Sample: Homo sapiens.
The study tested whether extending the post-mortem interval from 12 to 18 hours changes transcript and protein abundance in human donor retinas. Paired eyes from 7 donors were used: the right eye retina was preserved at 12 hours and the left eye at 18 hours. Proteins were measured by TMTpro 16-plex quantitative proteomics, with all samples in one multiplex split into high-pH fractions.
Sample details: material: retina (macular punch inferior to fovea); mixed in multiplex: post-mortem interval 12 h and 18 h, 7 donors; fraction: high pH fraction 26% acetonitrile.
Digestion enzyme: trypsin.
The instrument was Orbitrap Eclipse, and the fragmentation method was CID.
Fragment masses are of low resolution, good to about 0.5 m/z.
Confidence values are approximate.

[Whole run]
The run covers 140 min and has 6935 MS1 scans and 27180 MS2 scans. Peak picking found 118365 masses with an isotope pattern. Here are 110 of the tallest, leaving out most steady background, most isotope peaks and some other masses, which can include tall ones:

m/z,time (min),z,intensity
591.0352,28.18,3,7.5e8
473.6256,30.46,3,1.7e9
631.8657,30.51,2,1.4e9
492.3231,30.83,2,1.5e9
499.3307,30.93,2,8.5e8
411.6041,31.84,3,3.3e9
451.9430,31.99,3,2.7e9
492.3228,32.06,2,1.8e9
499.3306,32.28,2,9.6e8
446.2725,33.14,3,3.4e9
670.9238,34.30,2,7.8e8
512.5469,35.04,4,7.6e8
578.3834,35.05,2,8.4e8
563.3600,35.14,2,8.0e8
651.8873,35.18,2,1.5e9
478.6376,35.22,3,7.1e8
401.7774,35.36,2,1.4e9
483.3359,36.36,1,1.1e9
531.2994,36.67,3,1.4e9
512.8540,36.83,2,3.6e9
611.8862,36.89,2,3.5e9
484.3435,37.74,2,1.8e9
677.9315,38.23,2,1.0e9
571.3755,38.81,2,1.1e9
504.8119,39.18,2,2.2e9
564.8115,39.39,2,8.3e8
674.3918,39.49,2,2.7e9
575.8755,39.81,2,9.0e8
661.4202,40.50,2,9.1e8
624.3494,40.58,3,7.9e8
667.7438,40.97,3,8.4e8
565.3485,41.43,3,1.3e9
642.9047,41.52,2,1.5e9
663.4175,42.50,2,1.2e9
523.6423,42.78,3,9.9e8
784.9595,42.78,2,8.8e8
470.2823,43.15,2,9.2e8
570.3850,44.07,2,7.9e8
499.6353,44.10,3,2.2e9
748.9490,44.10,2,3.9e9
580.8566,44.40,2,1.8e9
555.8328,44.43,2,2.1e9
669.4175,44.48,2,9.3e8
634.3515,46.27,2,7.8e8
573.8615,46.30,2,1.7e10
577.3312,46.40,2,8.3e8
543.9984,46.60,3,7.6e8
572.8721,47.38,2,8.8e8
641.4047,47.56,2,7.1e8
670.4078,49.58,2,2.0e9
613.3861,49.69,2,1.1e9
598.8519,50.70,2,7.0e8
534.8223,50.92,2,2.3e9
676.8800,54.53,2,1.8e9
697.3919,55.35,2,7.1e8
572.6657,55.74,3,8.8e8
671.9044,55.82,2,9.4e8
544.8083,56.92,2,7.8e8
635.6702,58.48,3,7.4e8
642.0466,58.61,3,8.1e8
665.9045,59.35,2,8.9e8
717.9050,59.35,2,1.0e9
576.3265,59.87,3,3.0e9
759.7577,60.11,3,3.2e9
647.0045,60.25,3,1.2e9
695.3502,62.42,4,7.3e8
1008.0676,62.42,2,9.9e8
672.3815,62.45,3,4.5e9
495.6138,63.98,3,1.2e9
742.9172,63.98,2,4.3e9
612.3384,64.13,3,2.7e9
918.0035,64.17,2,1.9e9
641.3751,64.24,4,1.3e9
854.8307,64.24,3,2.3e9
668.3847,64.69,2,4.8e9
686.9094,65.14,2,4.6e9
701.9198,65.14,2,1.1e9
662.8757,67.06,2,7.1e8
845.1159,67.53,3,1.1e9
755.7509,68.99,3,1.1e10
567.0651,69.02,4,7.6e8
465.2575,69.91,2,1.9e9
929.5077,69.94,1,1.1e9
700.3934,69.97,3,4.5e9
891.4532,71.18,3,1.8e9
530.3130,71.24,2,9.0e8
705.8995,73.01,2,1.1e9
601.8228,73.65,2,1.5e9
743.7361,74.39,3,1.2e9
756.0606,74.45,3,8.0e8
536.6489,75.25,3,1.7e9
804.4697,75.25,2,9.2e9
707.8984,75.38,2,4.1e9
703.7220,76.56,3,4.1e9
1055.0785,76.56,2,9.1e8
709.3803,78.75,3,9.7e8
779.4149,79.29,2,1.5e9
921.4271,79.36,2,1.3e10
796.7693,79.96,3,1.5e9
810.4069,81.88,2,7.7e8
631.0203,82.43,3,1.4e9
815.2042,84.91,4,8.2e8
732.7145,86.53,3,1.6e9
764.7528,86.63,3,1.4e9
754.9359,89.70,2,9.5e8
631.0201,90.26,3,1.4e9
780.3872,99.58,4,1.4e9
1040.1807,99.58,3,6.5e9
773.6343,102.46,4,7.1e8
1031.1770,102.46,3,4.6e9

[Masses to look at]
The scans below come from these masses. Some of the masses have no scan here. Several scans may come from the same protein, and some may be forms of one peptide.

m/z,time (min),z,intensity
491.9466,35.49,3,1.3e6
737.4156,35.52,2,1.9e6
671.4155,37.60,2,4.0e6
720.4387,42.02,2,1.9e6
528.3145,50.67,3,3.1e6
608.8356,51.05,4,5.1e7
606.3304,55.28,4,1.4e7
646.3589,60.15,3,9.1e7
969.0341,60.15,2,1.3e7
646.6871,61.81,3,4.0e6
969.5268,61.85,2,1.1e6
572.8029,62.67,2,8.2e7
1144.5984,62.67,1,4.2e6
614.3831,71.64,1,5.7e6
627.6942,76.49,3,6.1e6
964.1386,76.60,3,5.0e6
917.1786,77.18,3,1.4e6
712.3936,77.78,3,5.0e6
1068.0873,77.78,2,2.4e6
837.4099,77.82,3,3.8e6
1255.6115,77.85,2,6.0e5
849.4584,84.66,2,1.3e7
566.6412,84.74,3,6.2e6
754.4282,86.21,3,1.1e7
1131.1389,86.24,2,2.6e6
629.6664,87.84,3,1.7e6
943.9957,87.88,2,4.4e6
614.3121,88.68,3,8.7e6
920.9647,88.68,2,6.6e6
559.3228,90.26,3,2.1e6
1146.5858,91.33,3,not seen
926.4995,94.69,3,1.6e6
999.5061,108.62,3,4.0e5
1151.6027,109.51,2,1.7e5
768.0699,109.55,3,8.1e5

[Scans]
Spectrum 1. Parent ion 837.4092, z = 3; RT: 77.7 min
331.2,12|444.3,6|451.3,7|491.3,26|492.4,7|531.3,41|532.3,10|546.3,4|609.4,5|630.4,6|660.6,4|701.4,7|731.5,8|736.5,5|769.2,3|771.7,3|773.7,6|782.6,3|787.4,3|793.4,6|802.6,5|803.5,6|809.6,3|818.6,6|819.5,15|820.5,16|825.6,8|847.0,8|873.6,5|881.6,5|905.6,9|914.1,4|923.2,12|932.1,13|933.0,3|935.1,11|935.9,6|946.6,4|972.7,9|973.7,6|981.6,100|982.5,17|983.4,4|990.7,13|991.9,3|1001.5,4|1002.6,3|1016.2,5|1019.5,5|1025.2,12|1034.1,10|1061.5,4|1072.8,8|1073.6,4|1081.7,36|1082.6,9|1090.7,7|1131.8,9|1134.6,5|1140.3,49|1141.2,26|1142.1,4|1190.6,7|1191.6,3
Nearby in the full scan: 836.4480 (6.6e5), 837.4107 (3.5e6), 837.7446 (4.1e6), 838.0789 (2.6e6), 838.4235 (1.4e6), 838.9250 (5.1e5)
Ion assignments: y3 331.2 | y4 444.3 | y5 531.3 | y6 630.4 | y7 731.5 | y8 818.6 | y9 905.6 | y11 1134.6 | b1 491.3 | b3 701.4 | b5 946.6 | b6 1061.5 | b7 1190.6 | b11 2+ 803.5 | b12 2+ 847.0 | b15 2+ 990.7 | b16 2+ 1034.1 | b17 2+ 1090.7 | b18 2+ 1140.3 | b14-H2O 2+ 932.1 | b15-H2O 2+ 981.6 | b16-H2O 2+ 1025.2 | b17-H2O 2+ 1081.7 | b1 M+1 492.4 | y5 M+1 532.3 | b7 M+1 1191.6
Assignment: (+304.21)-WPLMNDEGEDNSSTVSIVGR, probability 0.99
Protein: DmX-like protein 2 (DMXL2, Q8TDJ6)

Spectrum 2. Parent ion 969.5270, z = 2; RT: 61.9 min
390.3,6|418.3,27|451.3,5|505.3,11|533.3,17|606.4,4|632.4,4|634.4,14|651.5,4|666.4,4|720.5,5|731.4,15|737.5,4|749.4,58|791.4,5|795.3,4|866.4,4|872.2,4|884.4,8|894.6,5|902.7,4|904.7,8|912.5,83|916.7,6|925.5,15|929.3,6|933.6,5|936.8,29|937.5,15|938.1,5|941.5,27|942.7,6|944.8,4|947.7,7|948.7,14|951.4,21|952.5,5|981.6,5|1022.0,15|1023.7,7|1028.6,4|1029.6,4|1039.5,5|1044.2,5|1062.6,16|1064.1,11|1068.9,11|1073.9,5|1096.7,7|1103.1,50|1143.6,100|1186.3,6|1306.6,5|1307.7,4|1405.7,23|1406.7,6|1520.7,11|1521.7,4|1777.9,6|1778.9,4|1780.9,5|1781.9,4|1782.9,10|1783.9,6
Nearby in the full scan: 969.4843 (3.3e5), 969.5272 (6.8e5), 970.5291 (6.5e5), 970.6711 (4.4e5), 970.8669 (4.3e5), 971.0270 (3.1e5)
Ion assignments: y1 451.3 | y4 666.4 | y5 737.5 | y6 866.4 | y8 1143.6 | y9 1306.6 | y10 1405.7 | y11 1520.7 | b1 418.3 | b2 533.3 | b3 632.4 | y5-NH3 720.5 | b5-NH3 941.5 | a1 390.3 | a2 505.3 | y9 M+1 1307.7 | y10 M+1 1406.7 | y11 M+1 1521.7
Assignment: (+304.21)-IN(+0.98)VYYNEATGGK(+304.21), probability 0.99
Protein: Tubulin beta-4B chain (TUBB4B, P68371)

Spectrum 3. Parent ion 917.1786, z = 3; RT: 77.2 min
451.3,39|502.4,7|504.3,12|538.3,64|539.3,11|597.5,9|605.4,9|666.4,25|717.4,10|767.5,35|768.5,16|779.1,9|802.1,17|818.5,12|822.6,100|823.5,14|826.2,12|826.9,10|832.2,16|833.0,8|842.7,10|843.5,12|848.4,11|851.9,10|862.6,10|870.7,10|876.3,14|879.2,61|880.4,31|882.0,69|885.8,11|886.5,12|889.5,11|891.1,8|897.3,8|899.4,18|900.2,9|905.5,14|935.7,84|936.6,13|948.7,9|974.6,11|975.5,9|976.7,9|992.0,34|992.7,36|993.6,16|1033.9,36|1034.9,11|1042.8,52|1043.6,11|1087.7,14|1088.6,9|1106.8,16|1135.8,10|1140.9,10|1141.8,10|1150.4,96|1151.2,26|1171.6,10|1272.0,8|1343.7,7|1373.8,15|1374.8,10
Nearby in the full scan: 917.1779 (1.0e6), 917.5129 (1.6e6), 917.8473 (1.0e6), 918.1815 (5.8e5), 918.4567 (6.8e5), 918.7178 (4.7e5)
Ion assignments: y1 451.3 | y2 538.3 | y3 666.4 | y4 767.5 | y5 880.4 | y6 993.6 | b2 504.3 | b5 843.5 | b10 1343.7 | b13 2+ 822.6 | b14 2+ 879.2 | b15 2+ 935.7 | b16 2+ 992.0 | b17 2+ 1042.8 | b19 2+ 1150.4 | y5-H2O 862.6 | b18 2+ or y7 1106.8 | y2 M+1 539.3 | y4 M+1 768.5
Assignment: (+304.21)-AQPLEQDSAVDNALLLTQSK(+304.21), probability 0.99
Protein: SAM and SH3 domain-containing protein 1 (SASH1, O94885)

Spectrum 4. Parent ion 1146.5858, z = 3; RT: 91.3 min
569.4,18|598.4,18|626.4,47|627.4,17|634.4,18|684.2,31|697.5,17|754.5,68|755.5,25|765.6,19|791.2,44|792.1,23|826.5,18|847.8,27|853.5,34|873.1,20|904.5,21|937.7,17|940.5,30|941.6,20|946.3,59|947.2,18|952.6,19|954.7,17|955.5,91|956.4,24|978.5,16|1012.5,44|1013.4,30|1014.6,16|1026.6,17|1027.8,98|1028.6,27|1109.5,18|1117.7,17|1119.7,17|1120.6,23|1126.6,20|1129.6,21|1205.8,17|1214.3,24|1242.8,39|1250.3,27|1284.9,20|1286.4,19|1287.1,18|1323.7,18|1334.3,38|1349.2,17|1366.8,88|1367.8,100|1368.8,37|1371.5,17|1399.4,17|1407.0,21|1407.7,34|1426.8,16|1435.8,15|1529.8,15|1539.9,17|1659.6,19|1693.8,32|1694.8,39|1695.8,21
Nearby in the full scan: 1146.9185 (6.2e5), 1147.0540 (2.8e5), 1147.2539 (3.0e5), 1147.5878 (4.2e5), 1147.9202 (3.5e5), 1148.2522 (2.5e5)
Ion assignments: y5 569.4 | y6 626.4 | y7 697.5 | y8 754.5 | y9 853.5 | y10 940.5 | y14 1366.8 | y14 2+ 684.2 | y15 1529.8 | y15 2+ 765.6 | y17 2+ 873.1 | b4 826.5 | b5 955.5 | b6 1012.5 | b7 1109.5 | b12 1693.8 | b23 2+ 1407.0 | b14-H2O 2+ 946.3 | b15-H2O 2+ 1027.8 | b17-H2O 2+ 1126.6 | b22 2+ or y26-H2O 2+ 1371.5 | y6 M+1 627.4 | y8 M+1 755.5 | y10 M+1 941.6 | b5 M+1 956.4 | b6 M+1 1013.4 | b12 M+1 1694.8
Assignment: (+304.21)-MDQFEGPPPNYINTYPTDLSVGAGPAILR, probability 0.90
Protein: DmX-like protein 2 (DMXL2, Q8TDJ6)

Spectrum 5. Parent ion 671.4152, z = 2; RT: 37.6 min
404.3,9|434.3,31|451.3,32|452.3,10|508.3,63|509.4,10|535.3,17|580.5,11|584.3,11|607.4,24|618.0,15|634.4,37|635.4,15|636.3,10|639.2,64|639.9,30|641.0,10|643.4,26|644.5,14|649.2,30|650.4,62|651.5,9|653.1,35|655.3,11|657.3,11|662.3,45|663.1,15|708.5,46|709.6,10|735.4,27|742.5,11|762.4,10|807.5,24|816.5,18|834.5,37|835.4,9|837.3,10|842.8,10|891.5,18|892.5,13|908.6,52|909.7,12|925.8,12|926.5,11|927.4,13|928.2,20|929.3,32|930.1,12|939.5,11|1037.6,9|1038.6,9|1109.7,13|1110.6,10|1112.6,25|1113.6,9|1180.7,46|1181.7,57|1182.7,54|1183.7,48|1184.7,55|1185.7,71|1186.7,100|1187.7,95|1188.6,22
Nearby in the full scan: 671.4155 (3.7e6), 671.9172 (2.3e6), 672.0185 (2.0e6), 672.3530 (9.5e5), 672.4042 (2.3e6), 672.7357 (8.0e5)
Ion assignments: y1 451.3 | y2 508.3 | y3 607.4 | y4 708.5 | y5 807.5 | y5 2+ 404.3 | y6 908.6 | b1 434.3 | b2 535.3 | b3 634.4 | b4 735.4 | b5 834.5 | b6 891.5 | b5-H2O 816.5 | precursor-H2O 2+ 662.3 | y1 M+1 452.3 | y2 M+1 509.4 | b3 M+1 635.4 | y4 M+1 709.6 | b5 M+1 835.4 | b6 M+1 892.5 | y6 M+1 909.7
Assignment: (+304.21)-ETVTVGK(+304.21), probability 0.99
Protein: DmX-like protein 2 (DMXL2, Q8TDJ6)

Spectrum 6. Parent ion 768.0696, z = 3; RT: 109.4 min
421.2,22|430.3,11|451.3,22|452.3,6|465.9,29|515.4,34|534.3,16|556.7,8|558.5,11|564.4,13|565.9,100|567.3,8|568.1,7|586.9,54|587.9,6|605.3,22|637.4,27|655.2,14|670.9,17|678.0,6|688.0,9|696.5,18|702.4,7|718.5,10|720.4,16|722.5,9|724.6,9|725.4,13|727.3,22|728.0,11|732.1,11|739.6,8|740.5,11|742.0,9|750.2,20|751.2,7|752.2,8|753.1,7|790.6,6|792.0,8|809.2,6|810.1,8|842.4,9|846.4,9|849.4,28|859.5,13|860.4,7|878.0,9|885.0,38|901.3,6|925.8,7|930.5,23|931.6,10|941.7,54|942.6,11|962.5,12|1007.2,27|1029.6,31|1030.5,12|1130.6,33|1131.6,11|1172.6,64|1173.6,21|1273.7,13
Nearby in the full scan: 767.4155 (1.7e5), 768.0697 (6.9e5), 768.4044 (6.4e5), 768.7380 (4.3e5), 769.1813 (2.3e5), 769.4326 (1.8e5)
Ion assignments: y3 421.2 | y4 534.3 | y5 605.3 | y6 720.4 | y7 849.4 | y8 962.5 | y10 1172.6 | y10 2+ 586.9 | y11 1273.7 | y11 2+ 637.4 | y13 2+ 722.5 | b3 696.5 | b4 859.5 | b5 930.5 | b6 1029.6 | b6 2+ 515.4 | b7 1130.6 | b7 2+ 565.9 | b9 2+ 670.9 | b10 2+ 727.3 | b11 2+ 792.0 | b13 2+ 885.0 | b14 2+ 941.7 | b15 2+ 1007.2 | y6-H2O 702.4 | y12-H2O 2+ 678.0 | b10-H2O 2+ 718.5 | b5 M+1 931.6 | b6 M+1 1030.5 | b7 M+1 1131.6 | y10 M+1 1173.6
Assignment: (+304.21)-DYIYAVTPLLEDALMDR, probability 0.99
Protein: Splicing factor 3B subunit 1 (SF3B1, O75533)

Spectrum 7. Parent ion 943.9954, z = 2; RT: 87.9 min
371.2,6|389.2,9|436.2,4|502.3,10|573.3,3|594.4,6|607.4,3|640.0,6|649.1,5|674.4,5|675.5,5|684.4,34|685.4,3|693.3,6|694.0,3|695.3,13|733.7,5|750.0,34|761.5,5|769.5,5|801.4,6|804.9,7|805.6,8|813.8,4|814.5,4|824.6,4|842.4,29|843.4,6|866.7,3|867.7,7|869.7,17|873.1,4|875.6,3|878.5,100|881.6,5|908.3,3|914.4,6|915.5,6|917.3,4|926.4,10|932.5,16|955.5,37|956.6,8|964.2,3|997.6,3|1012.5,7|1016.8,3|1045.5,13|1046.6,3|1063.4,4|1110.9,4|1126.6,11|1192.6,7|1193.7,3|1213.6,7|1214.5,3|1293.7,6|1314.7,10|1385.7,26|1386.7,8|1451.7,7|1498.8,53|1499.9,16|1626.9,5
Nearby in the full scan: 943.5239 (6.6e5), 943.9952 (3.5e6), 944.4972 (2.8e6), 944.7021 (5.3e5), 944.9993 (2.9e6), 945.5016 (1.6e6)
Ion assignments: y3 389.2 | y4 502.3 | y5 573.3 | y6 674.4 | y7 761.5 | y8 875.6 | y9 932.5 | y10 1045.5 | y11 1192.6 | y12 1293.7 | y14 1451.7 | b1 436.2 | b3 594.4 | b4 695.3 | b5 842.4 | b6 955.5 | b7 1012.5 | b8 1126.6 | b9 1213.6 | b10 1314.7 | b11 1385.7 | b12 1498.8 | b13 1626.9 | y3-H2O 371.2 | y9-H2O 914.4 | b5-H2O 824.6 | a5 814.5 | b5 M+1 843.4 | b6 M+1 956.6 | y10 M+1 1046.6 | y11 M+1 1193.7 | b9 M+1 1214.5 | b11 M+1 1386.7 | b12 M+1 1499.9
Assignment: (+304.21)-MSATFIGNSTAIQEL, probability 0.99
Protein: Tubulin beta-4B chain (TUBB4B, P68371) (or a close relative)

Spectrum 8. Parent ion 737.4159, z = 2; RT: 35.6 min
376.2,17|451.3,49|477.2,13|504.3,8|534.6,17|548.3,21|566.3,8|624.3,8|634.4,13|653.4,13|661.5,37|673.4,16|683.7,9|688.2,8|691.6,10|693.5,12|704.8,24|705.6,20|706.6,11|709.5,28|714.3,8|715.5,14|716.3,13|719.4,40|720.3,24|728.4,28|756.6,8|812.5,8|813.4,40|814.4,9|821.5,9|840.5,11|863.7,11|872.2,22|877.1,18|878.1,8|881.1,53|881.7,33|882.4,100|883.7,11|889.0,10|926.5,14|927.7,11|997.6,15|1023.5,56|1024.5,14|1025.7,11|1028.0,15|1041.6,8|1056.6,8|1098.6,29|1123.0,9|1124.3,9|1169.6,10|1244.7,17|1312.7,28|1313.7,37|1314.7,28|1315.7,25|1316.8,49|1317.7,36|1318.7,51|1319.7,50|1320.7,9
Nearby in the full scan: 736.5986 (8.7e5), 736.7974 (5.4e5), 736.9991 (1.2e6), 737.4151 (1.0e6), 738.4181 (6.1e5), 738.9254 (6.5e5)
Ion assignments: y1 451.3 | y2 566.3 | y3 653.4 | y4 813.4 | y5 926.5 | y6 997.6 | y7 1098.6 | b1 376.2 | b2 477.2 | b3 548.3 | b4 661.5 | b5 821.5 | b7 1023.5 | precursor-H2O 2+ 728.4 | y4 M+1 814.4 | y5 M+1 927.7 | b7 M+1 1024.5
Assignment: (+304.21)-ATAIC(+57.02)SDK(+304.21), probability 0.99
Protein: Plasma membrane calcium-transporting ATPase 1 (ATP2B1, P20020) (or a close relative)

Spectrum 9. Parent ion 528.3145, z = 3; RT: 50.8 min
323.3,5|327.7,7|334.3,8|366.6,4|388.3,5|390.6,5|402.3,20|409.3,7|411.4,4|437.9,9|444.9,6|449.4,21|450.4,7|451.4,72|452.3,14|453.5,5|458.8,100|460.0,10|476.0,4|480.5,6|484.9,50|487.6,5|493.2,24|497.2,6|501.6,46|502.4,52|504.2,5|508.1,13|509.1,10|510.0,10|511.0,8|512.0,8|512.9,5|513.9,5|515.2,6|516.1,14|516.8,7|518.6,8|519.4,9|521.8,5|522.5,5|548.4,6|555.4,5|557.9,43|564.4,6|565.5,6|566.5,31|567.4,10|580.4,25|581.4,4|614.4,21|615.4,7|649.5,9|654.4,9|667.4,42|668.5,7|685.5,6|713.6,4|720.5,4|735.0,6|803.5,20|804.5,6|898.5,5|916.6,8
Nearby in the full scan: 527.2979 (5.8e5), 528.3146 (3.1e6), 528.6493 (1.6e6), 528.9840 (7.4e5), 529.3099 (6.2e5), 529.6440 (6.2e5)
Ion assignments: y1 451.4 | y2 580.4 | y3 667.4 | b2 504.2 | b5 803.5 | b5 2+ 402.3 | b6 916.6 | b6 2+ 458.8 | b7 2+ 502.4 | b8 2+ 566.5 | y3-H2O 649.5 | b7-H2O 2+ 493.2 | b8-H2O 2+ 557.9 | y1 M+1 452.3 | y2 M+1 581.4 | y3 M+1 668.5 | b5 M+1 804.5
Assignment: (+304.21)-AQLDAISEK(+304.21), probability 0.99
Protein: Nondiscriminating glutamyl-tRNA synthetase EARS2, mitochondrial (EARS2, Q5JPH6)

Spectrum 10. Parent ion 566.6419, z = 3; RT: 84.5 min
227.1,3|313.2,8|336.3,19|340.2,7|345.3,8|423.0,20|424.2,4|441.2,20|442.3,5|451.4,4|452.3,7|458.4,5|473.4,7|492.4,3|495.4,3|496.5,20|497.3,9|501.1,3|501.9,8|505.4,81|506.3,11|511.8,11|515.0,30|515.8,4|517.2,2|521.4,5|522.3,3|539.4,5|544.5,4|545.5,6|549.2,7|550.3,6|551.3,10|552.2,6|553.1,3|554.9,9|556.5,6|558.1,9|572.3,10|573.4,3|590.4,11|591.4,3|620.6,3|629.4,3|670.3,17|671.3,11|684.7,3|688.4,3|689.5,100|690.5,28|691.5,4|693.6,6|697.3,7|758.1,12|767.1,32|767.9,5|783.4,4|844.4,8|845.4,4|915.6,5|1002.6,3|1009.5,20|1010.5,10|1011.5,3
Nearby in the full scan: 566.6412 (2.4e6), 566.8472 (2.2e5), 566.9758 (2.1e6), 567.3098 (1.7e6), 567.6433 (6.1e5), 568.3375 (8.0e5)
Ion assignments: y2 313.2 | y3 441.2 | y5 670.3 | y6 783.4 | y8 1009.5 | b3 590.4 | b4 689.5 | b6 915.6 | b6 2+ 458.4 | b7 2+ 515.0 | b9 2+ 629.4 | b11 2+ 767.1 | y4-H2O 551.3 | b3-H2O 572.3 | b11-H2O 2+ 758.1 | y3 M+1 442.3 | b3-H2O M+1 573.4 | b3 M+1 591.4 | b4 M+1 690.5 | y8 M+1 1010.5
Assignment: (+304.21)-ALTVPELTQQM(+15.99)F, probability 0.99
Protein: Tubulin beta-4B chain (TUBB4B, P68371) (or a close relative)

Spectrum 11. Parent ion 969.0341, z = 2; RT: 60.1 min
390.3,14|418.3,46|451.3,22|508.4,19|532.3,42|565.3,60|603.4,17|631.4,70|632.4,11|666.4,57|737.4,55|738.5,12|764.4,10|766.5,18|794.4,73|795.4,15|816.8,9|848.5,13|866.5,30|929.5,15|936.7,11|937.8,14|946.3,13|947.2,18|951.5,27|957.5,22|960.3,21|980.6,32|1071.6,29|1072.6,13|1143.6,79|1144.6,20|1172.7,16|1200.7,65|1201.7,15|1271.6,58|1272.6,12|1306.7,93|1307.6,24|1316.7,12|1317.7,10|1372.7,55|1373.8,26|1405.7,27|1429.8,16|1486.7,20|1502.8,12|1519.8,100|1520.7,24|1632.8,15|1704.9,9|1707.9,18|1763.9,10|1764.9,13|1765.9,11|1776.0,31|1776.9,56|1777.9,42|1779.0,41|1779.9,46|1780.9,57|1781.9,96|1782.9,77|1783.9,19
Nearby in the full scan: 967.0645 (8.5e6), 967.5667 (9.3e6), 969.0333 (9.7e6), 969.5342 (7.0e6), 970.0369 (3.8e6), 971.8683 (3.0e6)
Relative to scan 2, the neutral mass is about 0.99 Da lighter. Recurring here: that scan's b1, y1, y4, y5, y6, y8, y9 and y10.
Ion assignments: y1 451.3 | y2 508.4 | y3 565.3 | y4 666.4 | y5 737.4 | y6 866.5 | y7 980.6 | y8 1143.6 | y9 1306.7 | y10 1405.7 | y11 1519.8 | b1 418.3 | b2 532.3 | b3 631.4 | b4 794.4 | b5 957.5 | b6 1071.6 | b7 1200.7 | b8 1271.6 | b9 1372.7 | b10 1429.8 | b11 1486.7 | y6-H2O 848.5 | y11-NH3 1502.8 | a1 390.3 | a3 603.4 | a4 766.5 | a5 929.5 | precursor-H2O 2+ 960.3 | b3 M+1 632.4 | y5 M+1 738.5 | b4 M+1 795.4 | b6 M+1 1072.6 | y8 M+1 1144.6 | b7 M+1 1201.7 | b8 M+1 1272.6 | y9 M+1 1307.6 | b9 M+1 1373.8 | y11 M+1 1520.7
Assignment: (+304.21)-INVYYNEATGGK(+304.21), probability 0.99
Protein: Tubulin beta-4B chain (TUBB4B, P68371)

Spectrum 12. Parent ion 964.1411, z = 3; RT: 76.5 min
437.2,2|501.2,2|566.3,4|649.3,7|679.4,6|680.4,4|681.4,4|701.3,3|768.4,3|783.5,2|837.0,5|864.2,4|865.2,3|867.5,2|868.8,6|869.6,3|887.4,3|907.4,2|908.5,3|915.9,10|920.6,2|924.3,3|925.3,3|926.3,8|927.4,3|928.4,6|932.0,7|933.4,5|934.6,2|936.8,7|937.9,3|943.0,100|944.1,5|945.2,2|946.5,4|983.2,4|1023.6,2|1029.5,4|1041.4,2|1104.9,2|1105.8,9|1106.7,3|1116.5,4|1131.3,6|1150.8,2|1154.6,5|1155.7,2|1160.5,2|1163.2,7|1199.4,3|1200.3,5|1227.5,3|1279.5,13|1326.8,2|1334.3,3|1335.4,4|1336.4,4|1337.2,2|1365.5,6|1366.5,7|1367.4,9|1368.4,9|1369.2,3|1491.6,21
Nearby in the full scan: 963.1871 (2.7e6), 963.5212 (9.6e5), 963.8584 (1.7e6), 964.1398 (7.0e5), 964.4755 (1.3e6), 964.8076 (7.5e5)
Ion assignments: y3 437.2 | y4 566.3 | y7 926.3 | y8 1041.4 | y11 1366.5 | b11 1368.4 | b16 2+ 983.2 | b18 2+ 1105.8 | b19 2+ 1163.2 | y7 M+1 927.4 | b11 M+1 1369.2
Assignment: (+304.21)-AAGLATMISTM(+15.99)RPDIDNMDEYVR, probability 0.55 or (+304.21)-AAGLATM(+15.99)ISTMRPDIDNMDEYVR, probability 0.35
Protein: Splicing factor 3B subunit 1 (SF3B1, O75533)

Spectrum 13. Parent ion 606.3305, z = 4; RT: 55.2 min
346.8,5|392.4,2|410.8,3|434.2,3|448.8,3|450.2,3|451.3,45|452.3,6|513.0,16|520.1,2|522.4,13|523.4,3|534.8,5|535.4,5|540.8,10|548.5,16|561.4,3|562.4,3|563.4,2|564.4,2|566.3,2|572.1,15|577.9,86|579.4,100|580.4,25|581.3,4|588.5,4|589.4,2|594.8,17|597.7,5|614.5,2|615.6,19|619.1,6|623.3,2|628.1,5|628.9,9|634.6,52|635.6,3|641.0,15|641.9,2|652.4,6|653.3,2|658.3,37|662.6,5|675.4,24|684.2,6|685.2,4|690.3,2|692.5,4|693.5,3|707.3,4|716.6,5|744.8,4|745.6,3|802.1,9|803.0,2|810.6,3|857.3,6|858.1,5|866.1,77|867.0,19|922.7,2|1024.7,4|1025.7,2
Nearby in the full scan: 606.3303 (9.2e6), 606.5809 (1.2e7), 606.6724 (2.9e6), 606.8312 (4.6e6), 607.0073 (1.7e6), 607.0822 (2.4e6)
Ion assignments: y1 451.3 | y2 522.4 | y3 579.4 | y4 692.5 | y8 2+ 572.1 | b1 434.2 | b6 1024.7 | b6 2+ 513.0 | b7 2+ 548.5 | b9 2+ 641.0 | b10 2+ 716.6 | b12 2+ 802.1 | b13 2+ 866.1 | y4-NH3 675.4 | y1 M+1 452.3 | y2 M+1 523.4 | y3 M+1 580.4 | b6 M+1 1025.7
Assignment: (+304.21)-EIVHIQAGQC(+47.98)GNQIGAK(+304.21), probability 0.45 or (+304.21)-EIVHLQAGQC(+47.98)GNQIGAK(+304.21), probability 0.45
Protein: Tubulin beta-4B chain (TUBB4B, P68371) (or a close relative)

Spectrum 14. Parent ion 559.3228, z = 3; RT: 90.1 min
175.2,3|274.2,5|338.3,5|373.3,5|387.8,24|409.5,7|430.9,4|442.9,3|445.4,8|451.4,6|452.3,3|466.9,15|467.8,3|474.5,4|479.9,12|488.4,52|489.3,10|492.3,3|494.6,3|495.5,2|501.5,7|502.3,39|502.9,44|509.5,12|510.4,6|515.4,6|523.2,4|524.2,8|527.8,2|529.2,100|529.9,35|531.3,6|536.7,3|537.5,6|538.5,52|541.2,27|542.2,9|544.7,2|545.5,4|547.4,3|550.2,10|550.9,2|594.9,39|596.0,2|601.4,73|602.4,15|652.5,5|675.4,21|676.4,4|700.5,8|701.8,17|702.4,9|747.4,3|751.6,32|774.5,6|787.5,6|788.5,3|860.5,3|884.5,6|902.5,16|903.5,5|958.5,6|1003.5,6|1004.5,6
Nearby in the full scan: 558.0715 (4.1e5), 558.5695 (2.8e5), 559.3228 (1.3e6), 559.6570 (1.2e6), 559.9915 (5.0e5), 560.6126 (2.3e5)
Ion assignments: y1 175.2 | y2 274.2 | y3 373.3 | y4 488.4 | y5 601.4 | y6 700.5 | y7 787.5 | y8 902.5 | y9 2+ 501.5 | b4 675.4 | b5 774.5 | b5 2+ 387.8 | b6 2+ 445.4 | b8 2+ 538.5 | b9 2+ 594.9 | b10 2+ 652.5 | b11 2+ 701.8 | b12 2+ 751.6 | y8-H2O 884.5 | b7-H2O 958.5 | b7-H2O 2+ 479.9 | b8-H2O 2+ 529.2 | y4 M+1 489.3 | y5 M+1 602.4 | b4 M+1 676.4 | y7 M+1 788.5 | y8 M+1 903.5
Assignment: (+304.21)-GAELVDSVLDVVR, probability 0.99
Protein: Tubulin beta-4B chain (TUBB4B, P68371) (or a close relative)

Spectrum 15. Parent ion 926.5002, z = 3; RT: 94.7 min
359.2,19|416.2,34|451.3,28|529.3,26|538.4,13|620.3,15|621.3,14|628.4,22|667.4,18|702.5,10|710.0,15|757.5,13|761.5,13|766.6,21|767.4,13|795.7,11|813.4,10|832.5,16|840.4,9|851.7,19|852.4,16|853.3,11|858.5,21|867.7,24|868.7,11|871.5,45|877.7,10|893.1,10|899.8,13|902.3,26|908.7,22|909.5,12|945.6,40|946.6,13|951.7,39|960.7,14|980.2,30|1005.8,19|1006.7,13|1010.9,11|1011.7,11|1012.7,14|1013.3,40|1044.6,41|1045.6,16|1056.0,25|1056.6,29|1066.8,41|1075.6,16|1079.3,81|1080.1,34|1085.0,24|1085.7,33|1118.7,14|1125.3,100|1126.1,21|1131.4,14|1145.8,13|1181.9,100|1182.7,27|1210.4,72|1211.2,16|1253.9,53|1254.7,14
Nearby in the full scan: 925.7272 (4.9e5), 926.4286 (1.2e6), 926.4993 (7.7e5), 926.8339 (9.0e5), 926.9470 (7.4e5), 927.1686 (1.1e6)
Ion assignments: y3 359.2 | y4 416.2 | y5 529.3 | y6 628.4 | y7 757.5 | y8 858.5 | b6 761.5 | b7 832.5 | b8 945.6 | b10 1145.8 | b13 2+ 710.0 | b14 2+ 766.6 | b18 2+ 960.7 | b20 2+ 1075.6 | b21 2+ 1125.3 | b22 2+ 1181.9 | b23 2+ 1210.4 | b24 2+ 1253.9 | y8-H2O 840.4 | b18-H2O 2+ 951.7 | b20-H2O 2+ 1066.8 | b16 2+ or y17 2+ 867.7 | y10 or b9 1044.6 | b8 M+1 946.6
Assignment: (+304.21)-GGGTALAIVTSGELDSSVTEVLGSPR, probability 0.90
Protein: Transcription factor Sp4 (SP4, Q02446)

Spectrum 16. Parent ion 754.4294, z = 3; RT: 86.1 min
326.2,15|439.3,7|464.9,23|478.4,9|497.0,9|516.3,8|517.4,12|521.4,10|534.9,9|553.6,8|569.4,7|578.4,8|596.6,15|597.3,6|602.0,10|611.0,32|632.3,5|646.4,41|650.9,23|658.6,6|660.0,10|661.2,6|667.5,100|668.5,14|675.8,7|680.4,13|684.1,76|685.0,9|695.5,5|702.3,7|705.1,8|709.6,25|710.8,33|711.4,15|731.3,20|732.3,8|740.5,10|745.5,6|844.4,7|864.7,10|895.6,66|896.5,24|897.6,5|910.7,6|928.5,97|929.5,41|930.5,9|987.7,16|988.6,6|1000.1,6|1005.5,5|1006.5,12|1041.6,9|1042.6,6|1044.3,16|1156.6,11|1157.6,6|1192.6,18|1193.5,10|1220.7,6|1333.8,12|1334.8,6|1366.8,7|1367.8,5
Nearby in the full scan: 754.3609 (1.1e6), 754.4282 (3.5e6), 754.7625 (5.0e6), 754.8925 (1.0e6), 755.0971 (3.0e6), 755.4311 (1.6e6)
Ion assignments: y4 516.3 | y8 928.5 | y8 2+ 464.9 | y9 1041.6 | y9 2+ 521.4 | y10 1156.6 | y12 1366.8 | y12 2+ 684.1 | b2 517.4 | b3 680.4 | b5 895.6 | b6 2+ 497.0 | b7 2+ 553.6 | b8 1220.7 | b8 2+ 611.0 | b9 1333.8 | b9 2+ 667.5 | b15 2+ 987.7 | b16 2+ 1044.3 | y5-H2O 597.3 | b8-H2O 2+ 602.0 | b9-H2O 2+ 658.6 | b13-H2O 2+ or y15-NH3 2+ 864.7 | b5 M+1 896.5 | y8 M+1 929.5 | y9 M+1 1042.6 | y10 M+1 1157.6 | b9 M+1 1334.8 | y12 M+1 1367.8
Assignment: (+304.21)-LVYSQPLDLPESVEVIR, probability 0.99
Protein: DmX-like protein 2 (DMXL2, Q8TDJ6)

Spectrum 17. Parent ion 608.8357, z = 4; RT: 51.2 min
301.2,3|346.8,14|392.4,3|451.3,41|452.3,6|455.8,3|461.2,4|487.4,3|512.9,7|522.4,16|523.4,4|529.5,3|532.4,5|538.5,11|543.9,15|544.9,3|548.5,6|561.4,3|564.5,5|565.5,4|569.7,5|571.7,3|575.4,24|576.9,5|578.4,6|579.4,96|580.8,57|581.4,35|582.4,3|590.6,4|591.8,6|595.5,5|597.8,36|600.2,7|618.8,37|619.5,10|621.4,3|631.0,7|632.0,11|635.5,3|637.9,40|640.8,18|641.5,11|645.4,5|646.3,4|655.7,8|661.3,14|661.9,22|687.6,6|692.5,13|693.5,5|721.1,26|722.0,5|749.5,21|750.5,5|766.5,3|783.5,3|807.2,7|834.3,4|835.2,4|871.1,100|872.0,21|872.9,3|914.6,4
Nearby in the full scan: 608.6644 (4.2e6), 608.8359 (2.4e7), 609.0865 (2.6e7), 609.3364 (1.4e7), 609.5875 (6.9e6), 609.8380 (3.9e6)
Ion assignments: y1 451.3 | y2 522.4 | y3 579.4 | y4 692.5 | y4 2+ 346.8 | b4 783.5 | b10 2+ 721.1 | b11 2+ 749.5 | b13 2+ 871.1 | b9-H2O 2+ or y9-H2O 2+ 632.0 | y9 2+ or b9 2+ 640.8 | y1 M+1 452.3 | y2 M+1 523.4 | y4 M+1 693.5
Assignment: (+304.21)-EIVHIQAGQC(+57.02)GN(+0.98)QIGAK(+304.21), probability 0.35 or (+304.21)-EIVHLQAGQC(+57.02)GN(+0.98)QIGAK(+304.21), probability 0.35 or (+304.21)-EIVHIQAGQ(+0.98)C(+57.02)GNQIGAK(+304.21), probability 0.25
Protein: Tubulin beta-4B chain (TUBB4B, P68371) (or a close relative)

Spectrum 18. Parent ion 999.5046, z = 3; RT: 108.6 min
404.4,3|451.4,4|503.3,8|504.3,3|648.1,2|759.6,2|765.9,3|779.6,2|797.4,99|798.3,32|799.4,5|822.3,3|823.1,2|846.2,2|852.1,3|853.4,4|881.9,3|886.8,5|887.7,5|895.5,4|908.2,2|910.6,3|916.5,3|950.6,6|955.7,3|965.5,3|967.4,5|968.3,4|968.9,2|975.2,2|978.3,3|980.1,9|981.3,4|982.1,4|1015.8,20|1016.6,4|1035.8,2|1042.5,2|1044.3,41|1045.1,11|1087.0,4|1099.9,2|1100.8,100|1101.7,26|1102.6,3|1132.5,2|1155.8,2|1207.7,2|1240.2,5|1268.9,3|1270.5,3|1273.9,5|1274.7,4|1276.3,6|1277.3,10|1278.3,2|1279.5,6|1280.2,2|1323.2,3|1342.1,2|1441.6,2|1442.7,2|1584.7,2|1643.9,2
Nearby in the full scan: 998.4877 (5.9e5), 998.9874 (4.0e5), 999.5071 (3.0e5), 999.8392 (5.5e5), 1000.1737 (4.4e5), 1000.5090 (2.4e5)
Ion assignments: y7 797.4 | y9 967.4 | b1 404.4 | b2 503.3 | b8 1042.5 | b9 1155.8 | b12 2+ 765.9 | b13 1643.9 | b15 2+ 980.1 | b16 2+ 1015.8 | b17 2+ 1044.3 | b18 2+ 1100.8 | b2 M+1 504.3 | y7 M+1 798.3 | y9 M+1 968.3
Assignment: (+304.21)-VVPGAAENIEDMLEWAGIPPDESPR, probability 0.90
Protein: Nondiscriminating glutamyl-tRNA synthetase EARS2, mitochondrial (EARS2, Q5JPH6)

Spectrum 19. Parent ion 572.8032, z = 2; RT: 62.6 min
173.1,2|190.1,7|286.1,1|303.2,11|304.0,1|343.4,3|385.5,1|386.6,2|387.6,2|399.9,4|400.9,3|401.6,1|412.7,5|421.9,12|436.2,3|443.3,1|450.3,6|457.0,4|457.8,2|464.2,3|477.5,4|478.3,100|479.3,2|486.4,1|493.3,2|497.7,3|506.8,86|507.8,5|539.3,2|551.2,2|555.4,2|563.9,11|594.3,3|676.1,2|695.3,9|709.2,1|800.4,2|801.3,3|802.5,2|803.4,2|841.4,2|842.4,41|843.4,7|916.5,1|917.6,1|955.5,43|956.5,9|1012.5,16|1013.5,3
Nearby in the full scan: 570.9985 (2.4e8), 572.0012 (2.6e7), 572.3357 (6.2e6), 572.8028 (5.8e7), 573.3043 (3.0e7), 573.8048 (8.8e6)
Compared with scan 7, this peptide measures about 742.38 Da lighter. The peaks in common include that scan's b1, b3, b4, b5, b6 and b7. Moved by the same mass: scan 7's y9 to 190.1 (y2 here), y10 to 303.2 (y3 here), y11 to 450.3 (y4 here).
Ion assignments: y2 190.1 | y3 303.2 | y4 450.3 | b1 436.2 | b3 594.3 | b4 695.3 | b5 842.4 | b6 955.5 | b7 1012.5 | precursor-H2O 2+ 563.9 | b5 M+1 843.4 | b6 M+1 956.5 | b7 M+1 1013.5
Assignment: (+304.21)-MSATFIGN, probability 0.99
Protein: Tubulin beta-4B chain (TUBB4B, P68371) (or a close relative)

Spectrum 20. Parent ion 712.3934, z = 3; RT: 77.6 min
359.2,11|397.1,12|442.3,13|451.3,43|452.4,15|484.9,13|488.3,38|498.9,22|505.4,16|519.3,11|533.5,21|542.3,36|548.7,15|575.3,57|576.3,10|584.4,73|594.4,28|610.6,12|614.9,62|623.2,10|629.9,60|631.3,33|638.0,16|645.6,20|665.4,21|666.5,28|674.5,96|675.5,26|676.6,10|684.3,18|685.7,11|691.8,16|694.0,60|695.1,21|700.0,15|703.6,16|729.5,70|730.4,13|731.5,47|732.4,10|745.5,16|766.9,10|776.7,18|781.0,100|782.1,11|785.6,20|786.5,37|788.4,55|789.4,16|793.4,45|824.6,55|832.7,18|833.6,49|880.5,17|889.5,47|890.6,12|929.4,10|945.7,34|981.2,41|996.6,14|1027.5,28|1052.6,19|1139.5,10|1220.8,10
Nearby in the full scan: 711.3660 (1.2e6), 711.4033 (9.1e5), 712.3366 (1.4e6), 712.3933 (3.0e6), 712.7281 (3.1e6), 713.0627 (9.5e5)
Ion assignments: y3 359.2 | y4 488.3 | y5 575.3 | y8 788.4 | y9 889.5 | y10 1052.6 | y11 1139.5 | b2 519.3 | b4 729.5 | b5 786.5 | b7 996.6 | b13 2+ 781.0 | b14 2+ 824.6 | b16 2+ 945.7 | b17 2+ 981.2 | b9-H2O 2+ 614.9 | b10-H2O 2+ 665.4 | b11-H2O 2+ 694.0 | y6 or b10 2+ 674.5 | y7 or b12 2+ 731.5 | y5 M+1 576.3 | b4 M+1 730.4 | y8 M+1 789.4 | y9 M+1 890.6
Assignment: (+304.21)-VDPIGPLSYTGGVSELAR, probability 0.99
Protein: DmX-like protein 2 (DMXL2, Q8TDJ6)

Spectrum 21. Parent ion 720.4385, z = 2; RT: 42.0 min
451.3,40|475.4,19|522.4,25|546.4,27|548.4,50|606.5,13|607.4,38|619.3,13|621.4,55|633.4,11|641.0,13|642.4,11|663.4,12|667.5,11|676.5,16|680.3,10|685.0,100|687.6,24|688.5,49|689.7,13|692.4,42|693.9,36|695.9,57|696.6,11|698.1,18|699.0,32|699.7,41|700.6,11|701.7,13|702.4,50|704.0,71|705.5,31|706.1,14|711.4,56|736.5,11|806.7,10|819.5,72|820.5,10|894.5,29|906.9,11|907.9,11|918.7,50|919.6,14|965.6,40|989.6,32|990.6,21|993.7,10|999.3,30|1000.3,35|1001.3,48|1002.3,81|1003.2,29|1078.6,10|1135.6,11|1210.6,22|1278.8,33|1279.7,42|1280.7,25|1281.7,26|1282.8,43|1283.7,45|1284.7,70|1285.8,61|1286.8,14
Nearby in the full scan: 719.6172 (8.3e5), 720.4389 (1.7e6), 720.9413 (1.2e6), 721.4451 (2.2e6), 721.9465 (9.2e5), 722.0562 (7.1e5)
Ion assignments: y1 451.3 | y2 522.4 | y3 621.4 | y4 736.5 | y6 894.5 | y7 965.6 | y8 1078.6 | b2 475.4 | b3 546.4 | b6 819.5 | b7 918.7 | b8 989.6 | precursor-H2O 2+ 711.4 | b7 M+1 919.6 | b8 M+1 990.6
Assignment: (+304.21)-GIAGTDVAK(+304.21), probability 0.99
Protein: Plasma membrane calcium-transporting ATPase 1 (ATP2B1, P20020) (or a close relative)

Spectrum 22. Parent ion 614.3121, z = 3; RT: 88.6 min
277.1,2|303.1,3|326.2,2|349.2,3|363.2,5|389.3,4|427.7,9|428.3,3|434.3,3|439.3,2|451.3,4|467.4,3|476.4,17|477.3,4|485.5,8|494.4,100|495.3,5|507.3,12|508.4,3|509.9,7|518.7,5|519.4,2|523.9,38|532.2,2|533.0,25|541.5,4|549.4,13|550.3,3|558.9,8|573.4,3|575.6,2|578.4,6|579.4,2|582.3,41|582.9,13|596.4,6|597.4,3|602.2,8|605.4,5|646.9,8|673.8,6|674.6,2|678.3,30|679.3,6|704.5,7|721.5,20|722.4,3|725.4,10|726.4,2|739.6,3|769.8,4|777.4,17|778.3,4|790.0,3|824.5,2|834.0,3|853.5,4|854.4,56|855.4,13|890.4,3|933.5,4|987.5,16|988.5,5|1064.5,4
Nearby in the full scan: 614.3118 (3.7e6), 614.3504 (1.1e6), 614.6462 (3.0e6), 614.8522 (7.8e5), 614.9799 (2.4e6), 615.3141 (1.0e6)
Ion assignments: y2 303.1 | y3 434.3 | y4 549.4 | y5 678.3 | y6 777.4 | y6 2+ 389.3 | y7 890.4 | y8 987.5 | y8 2+ 494.4 | y9 2+ 558.9 | b2 578.4 | b4 854.4 | b4 2+ 427.7 | b5 2+ 476.4 | b6 1064.5 | b6 2+ 533.0 | b7 2+ 582.3 | b8 2+ 646.9 | b9 2+ 704.5 | b11 2+ 834.0 | y4-NH3 532.2 | b5-H2O 933.5 | b6-H2O 2+ 523.9 | b3 or y11 2+ 725.4 | b2 M+1 579.4 | y5 M+1 679.3 | y6 M+1 778.3 | b4 M+1 855.4 | y8 M+1 988.5
Assignment: (+304.21)-SWFEPLVEDMQR, probability 0.99
Protein: Apolipoprotein E (APOE, P02649)

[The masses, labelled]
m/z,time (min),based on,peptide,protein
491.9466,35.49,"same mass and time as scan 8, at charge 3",(+304.21)-ATAIC(+57.02)SDK(+304.21),ATP2B1 (or a close relative)
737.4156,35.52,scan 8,(+304.21)-ATAIC(+57.02)SDK(+304.21),ATP2B1 (or a close relative)
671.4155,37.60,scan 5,(+304.21)-ETVTVGK(+304.21),DMXL2
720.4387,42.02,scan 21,(+304.21)-GIAGTDVAK(+304.21),ATP2B1 (or a close relative)
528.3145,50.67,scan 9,(+304.21)-AQLDAISEK(+304.21),EARS2
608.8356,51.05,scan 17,(+304.21)-EIVHIQAGQC(+57.02)GN(+0.98)QIGAK(+304.21) (site uncertain),TUBB4B (or a close relative)
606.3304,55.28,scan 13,(+304.21)-EIVHIQAGQC(+47.98)GNQIGAK(+304.21) (I or L uncertain),TUBB4B (or a close relative)
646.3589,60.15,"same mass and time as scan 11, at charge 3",(+304.21)-INVYYNEATGGK(+304.21),TUBB4B
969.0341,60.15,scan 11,(+304.21)-INVYYNEATGGK(+304.21),TUBB4B
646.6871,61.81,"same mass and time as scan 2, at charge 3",(+304.21)-IN(+0.98)VYYNEATGGK(+304.21),TUBB4B
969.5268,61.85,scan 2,(+304.21)-IN(+0.98)VYYNEATGGK(+304.21),TUBB4B
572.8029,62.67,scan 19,(+304.21)-MSATFIGN,TUBB4B (or a close relative)
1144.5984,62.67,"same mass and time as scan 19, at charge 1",(+304.21)-MSATFIGN,TUBB4B (or a close relative)
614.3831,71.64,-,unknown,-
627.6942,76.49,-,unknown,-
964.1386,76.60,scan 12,(+304.21)-AAGLATMISTM(+15.99)RPDIDNMDEYVR (site uncertain),SF3B1
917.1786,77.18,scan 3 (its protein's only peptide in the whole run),(+304.21)-AQPLEQDSAVDNALLLTQSK(+304.21),SASH1 (rests on one peptide)
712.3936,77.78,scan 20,(+304.21)-VDPIGPLSYTGGVSELAR,DMXL2
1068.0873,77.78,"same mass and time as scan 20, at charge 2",(+304.21)-VDPIGPLSYTGGVSELAR,DMXL2
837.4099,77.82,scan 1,(+304.21)-WPLMNDEGEDNSSTVSIVGR,DMXL2
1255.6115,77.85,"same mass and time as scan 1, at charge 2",(+304.21)-WPLMNDEGEDNSSTVSIVGR,DMXL2
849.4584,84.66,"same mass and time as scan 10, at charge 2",(+304.21)-ALTVPELTQQM(+15.99)F,TUBB4B (or a close relative)
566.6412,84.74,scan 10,(+304.21)-ALTVPELTQQM(+15.99)F,TUBB4B (or a close relative)
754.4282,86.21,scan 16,(+304.21)-LVYSQPLDLPESVEVIR,DMXL2
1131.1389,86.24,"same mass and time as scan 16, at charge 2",(+304.21)-LVYSQPLDLPESVEVIR,DMXL2
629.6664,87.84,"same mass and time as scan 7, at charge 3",(+304.21)-MSATFIGNSTAIQEL,TUBB4B (or a close relative)
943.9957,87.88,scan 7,(+304.21)-MSATFIGNSTAIQEL,TUBB4B (or a close relative)
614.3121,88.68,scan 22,(+304.21)-SWFEPLVEDMQR,APOE
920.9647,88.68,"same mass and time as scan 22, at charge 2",(+304.21)-SWFEPLVEDMQR,APOE
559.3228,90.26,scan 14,(+304.21)-GAELVDSVLDVVR,TUBB4B (or a close relative)
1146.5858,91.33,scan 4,(+304.21)-MDQFEGPPPNYINTYPTDLSVGAGPAILR,DMXL2
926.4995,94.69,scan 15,(+304.21)-GGGTALAIVTSGELDSSVTEVLGSPR,SP4
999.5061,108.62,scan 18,(+304.21)-VVPGAAENIEDMLEWAGIPPDESPR,EARS2
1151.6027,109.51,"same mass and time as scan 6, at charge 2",(+304.21)-DYIYAVTPLLEDALMDR,SF3B1
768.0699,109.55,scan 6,(+304.21)-DYIYAVTPLLEDALMDR,SF3B1

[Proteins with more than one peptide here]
- Scans 1, 4, 5, 16 and 20: 5 peptides of DmX-like protein 2 (DMXL2, Q8TDJ6). These scans cover residues 730-747, 976-992, 1051-1070, 1408-1414 and 2561-2589 of its 3036 residues.
- Scans 2, 7, 10, 11, 13, 14, 17 and 19: 6 peptides of Tubulin beta-4B chain (TUBB4B, P68371). These scans cover residues 3-19, 47-58, 109-121, 283-294 and 363-377 of its 445 residues. 5 of the peptides could also come from a close relative.
- Scans 6 and 12: 2 peptides of Splicing factor 3B subunit 1 (SF3B1, O75533). These scans cover residues 603-625 and 1164-1180 of its 1304 residues.
- Scans 8 and 21: 2 peptides of Plasma membrane calcium-transporting ATPase 1 (ATP2B1, P20020). These scans cover residues 469-476 and 815-823 of its 1220 residues. Each could also come from a close relative.
- Scans 9 and 18: 2 peptides of Nondiscriminating glutamyl-tRNA synthetase EARS2, mitochondrial (EARS2, Q5JPH6). These scans cover residues 83-107 and 433-441 of its 523 residues.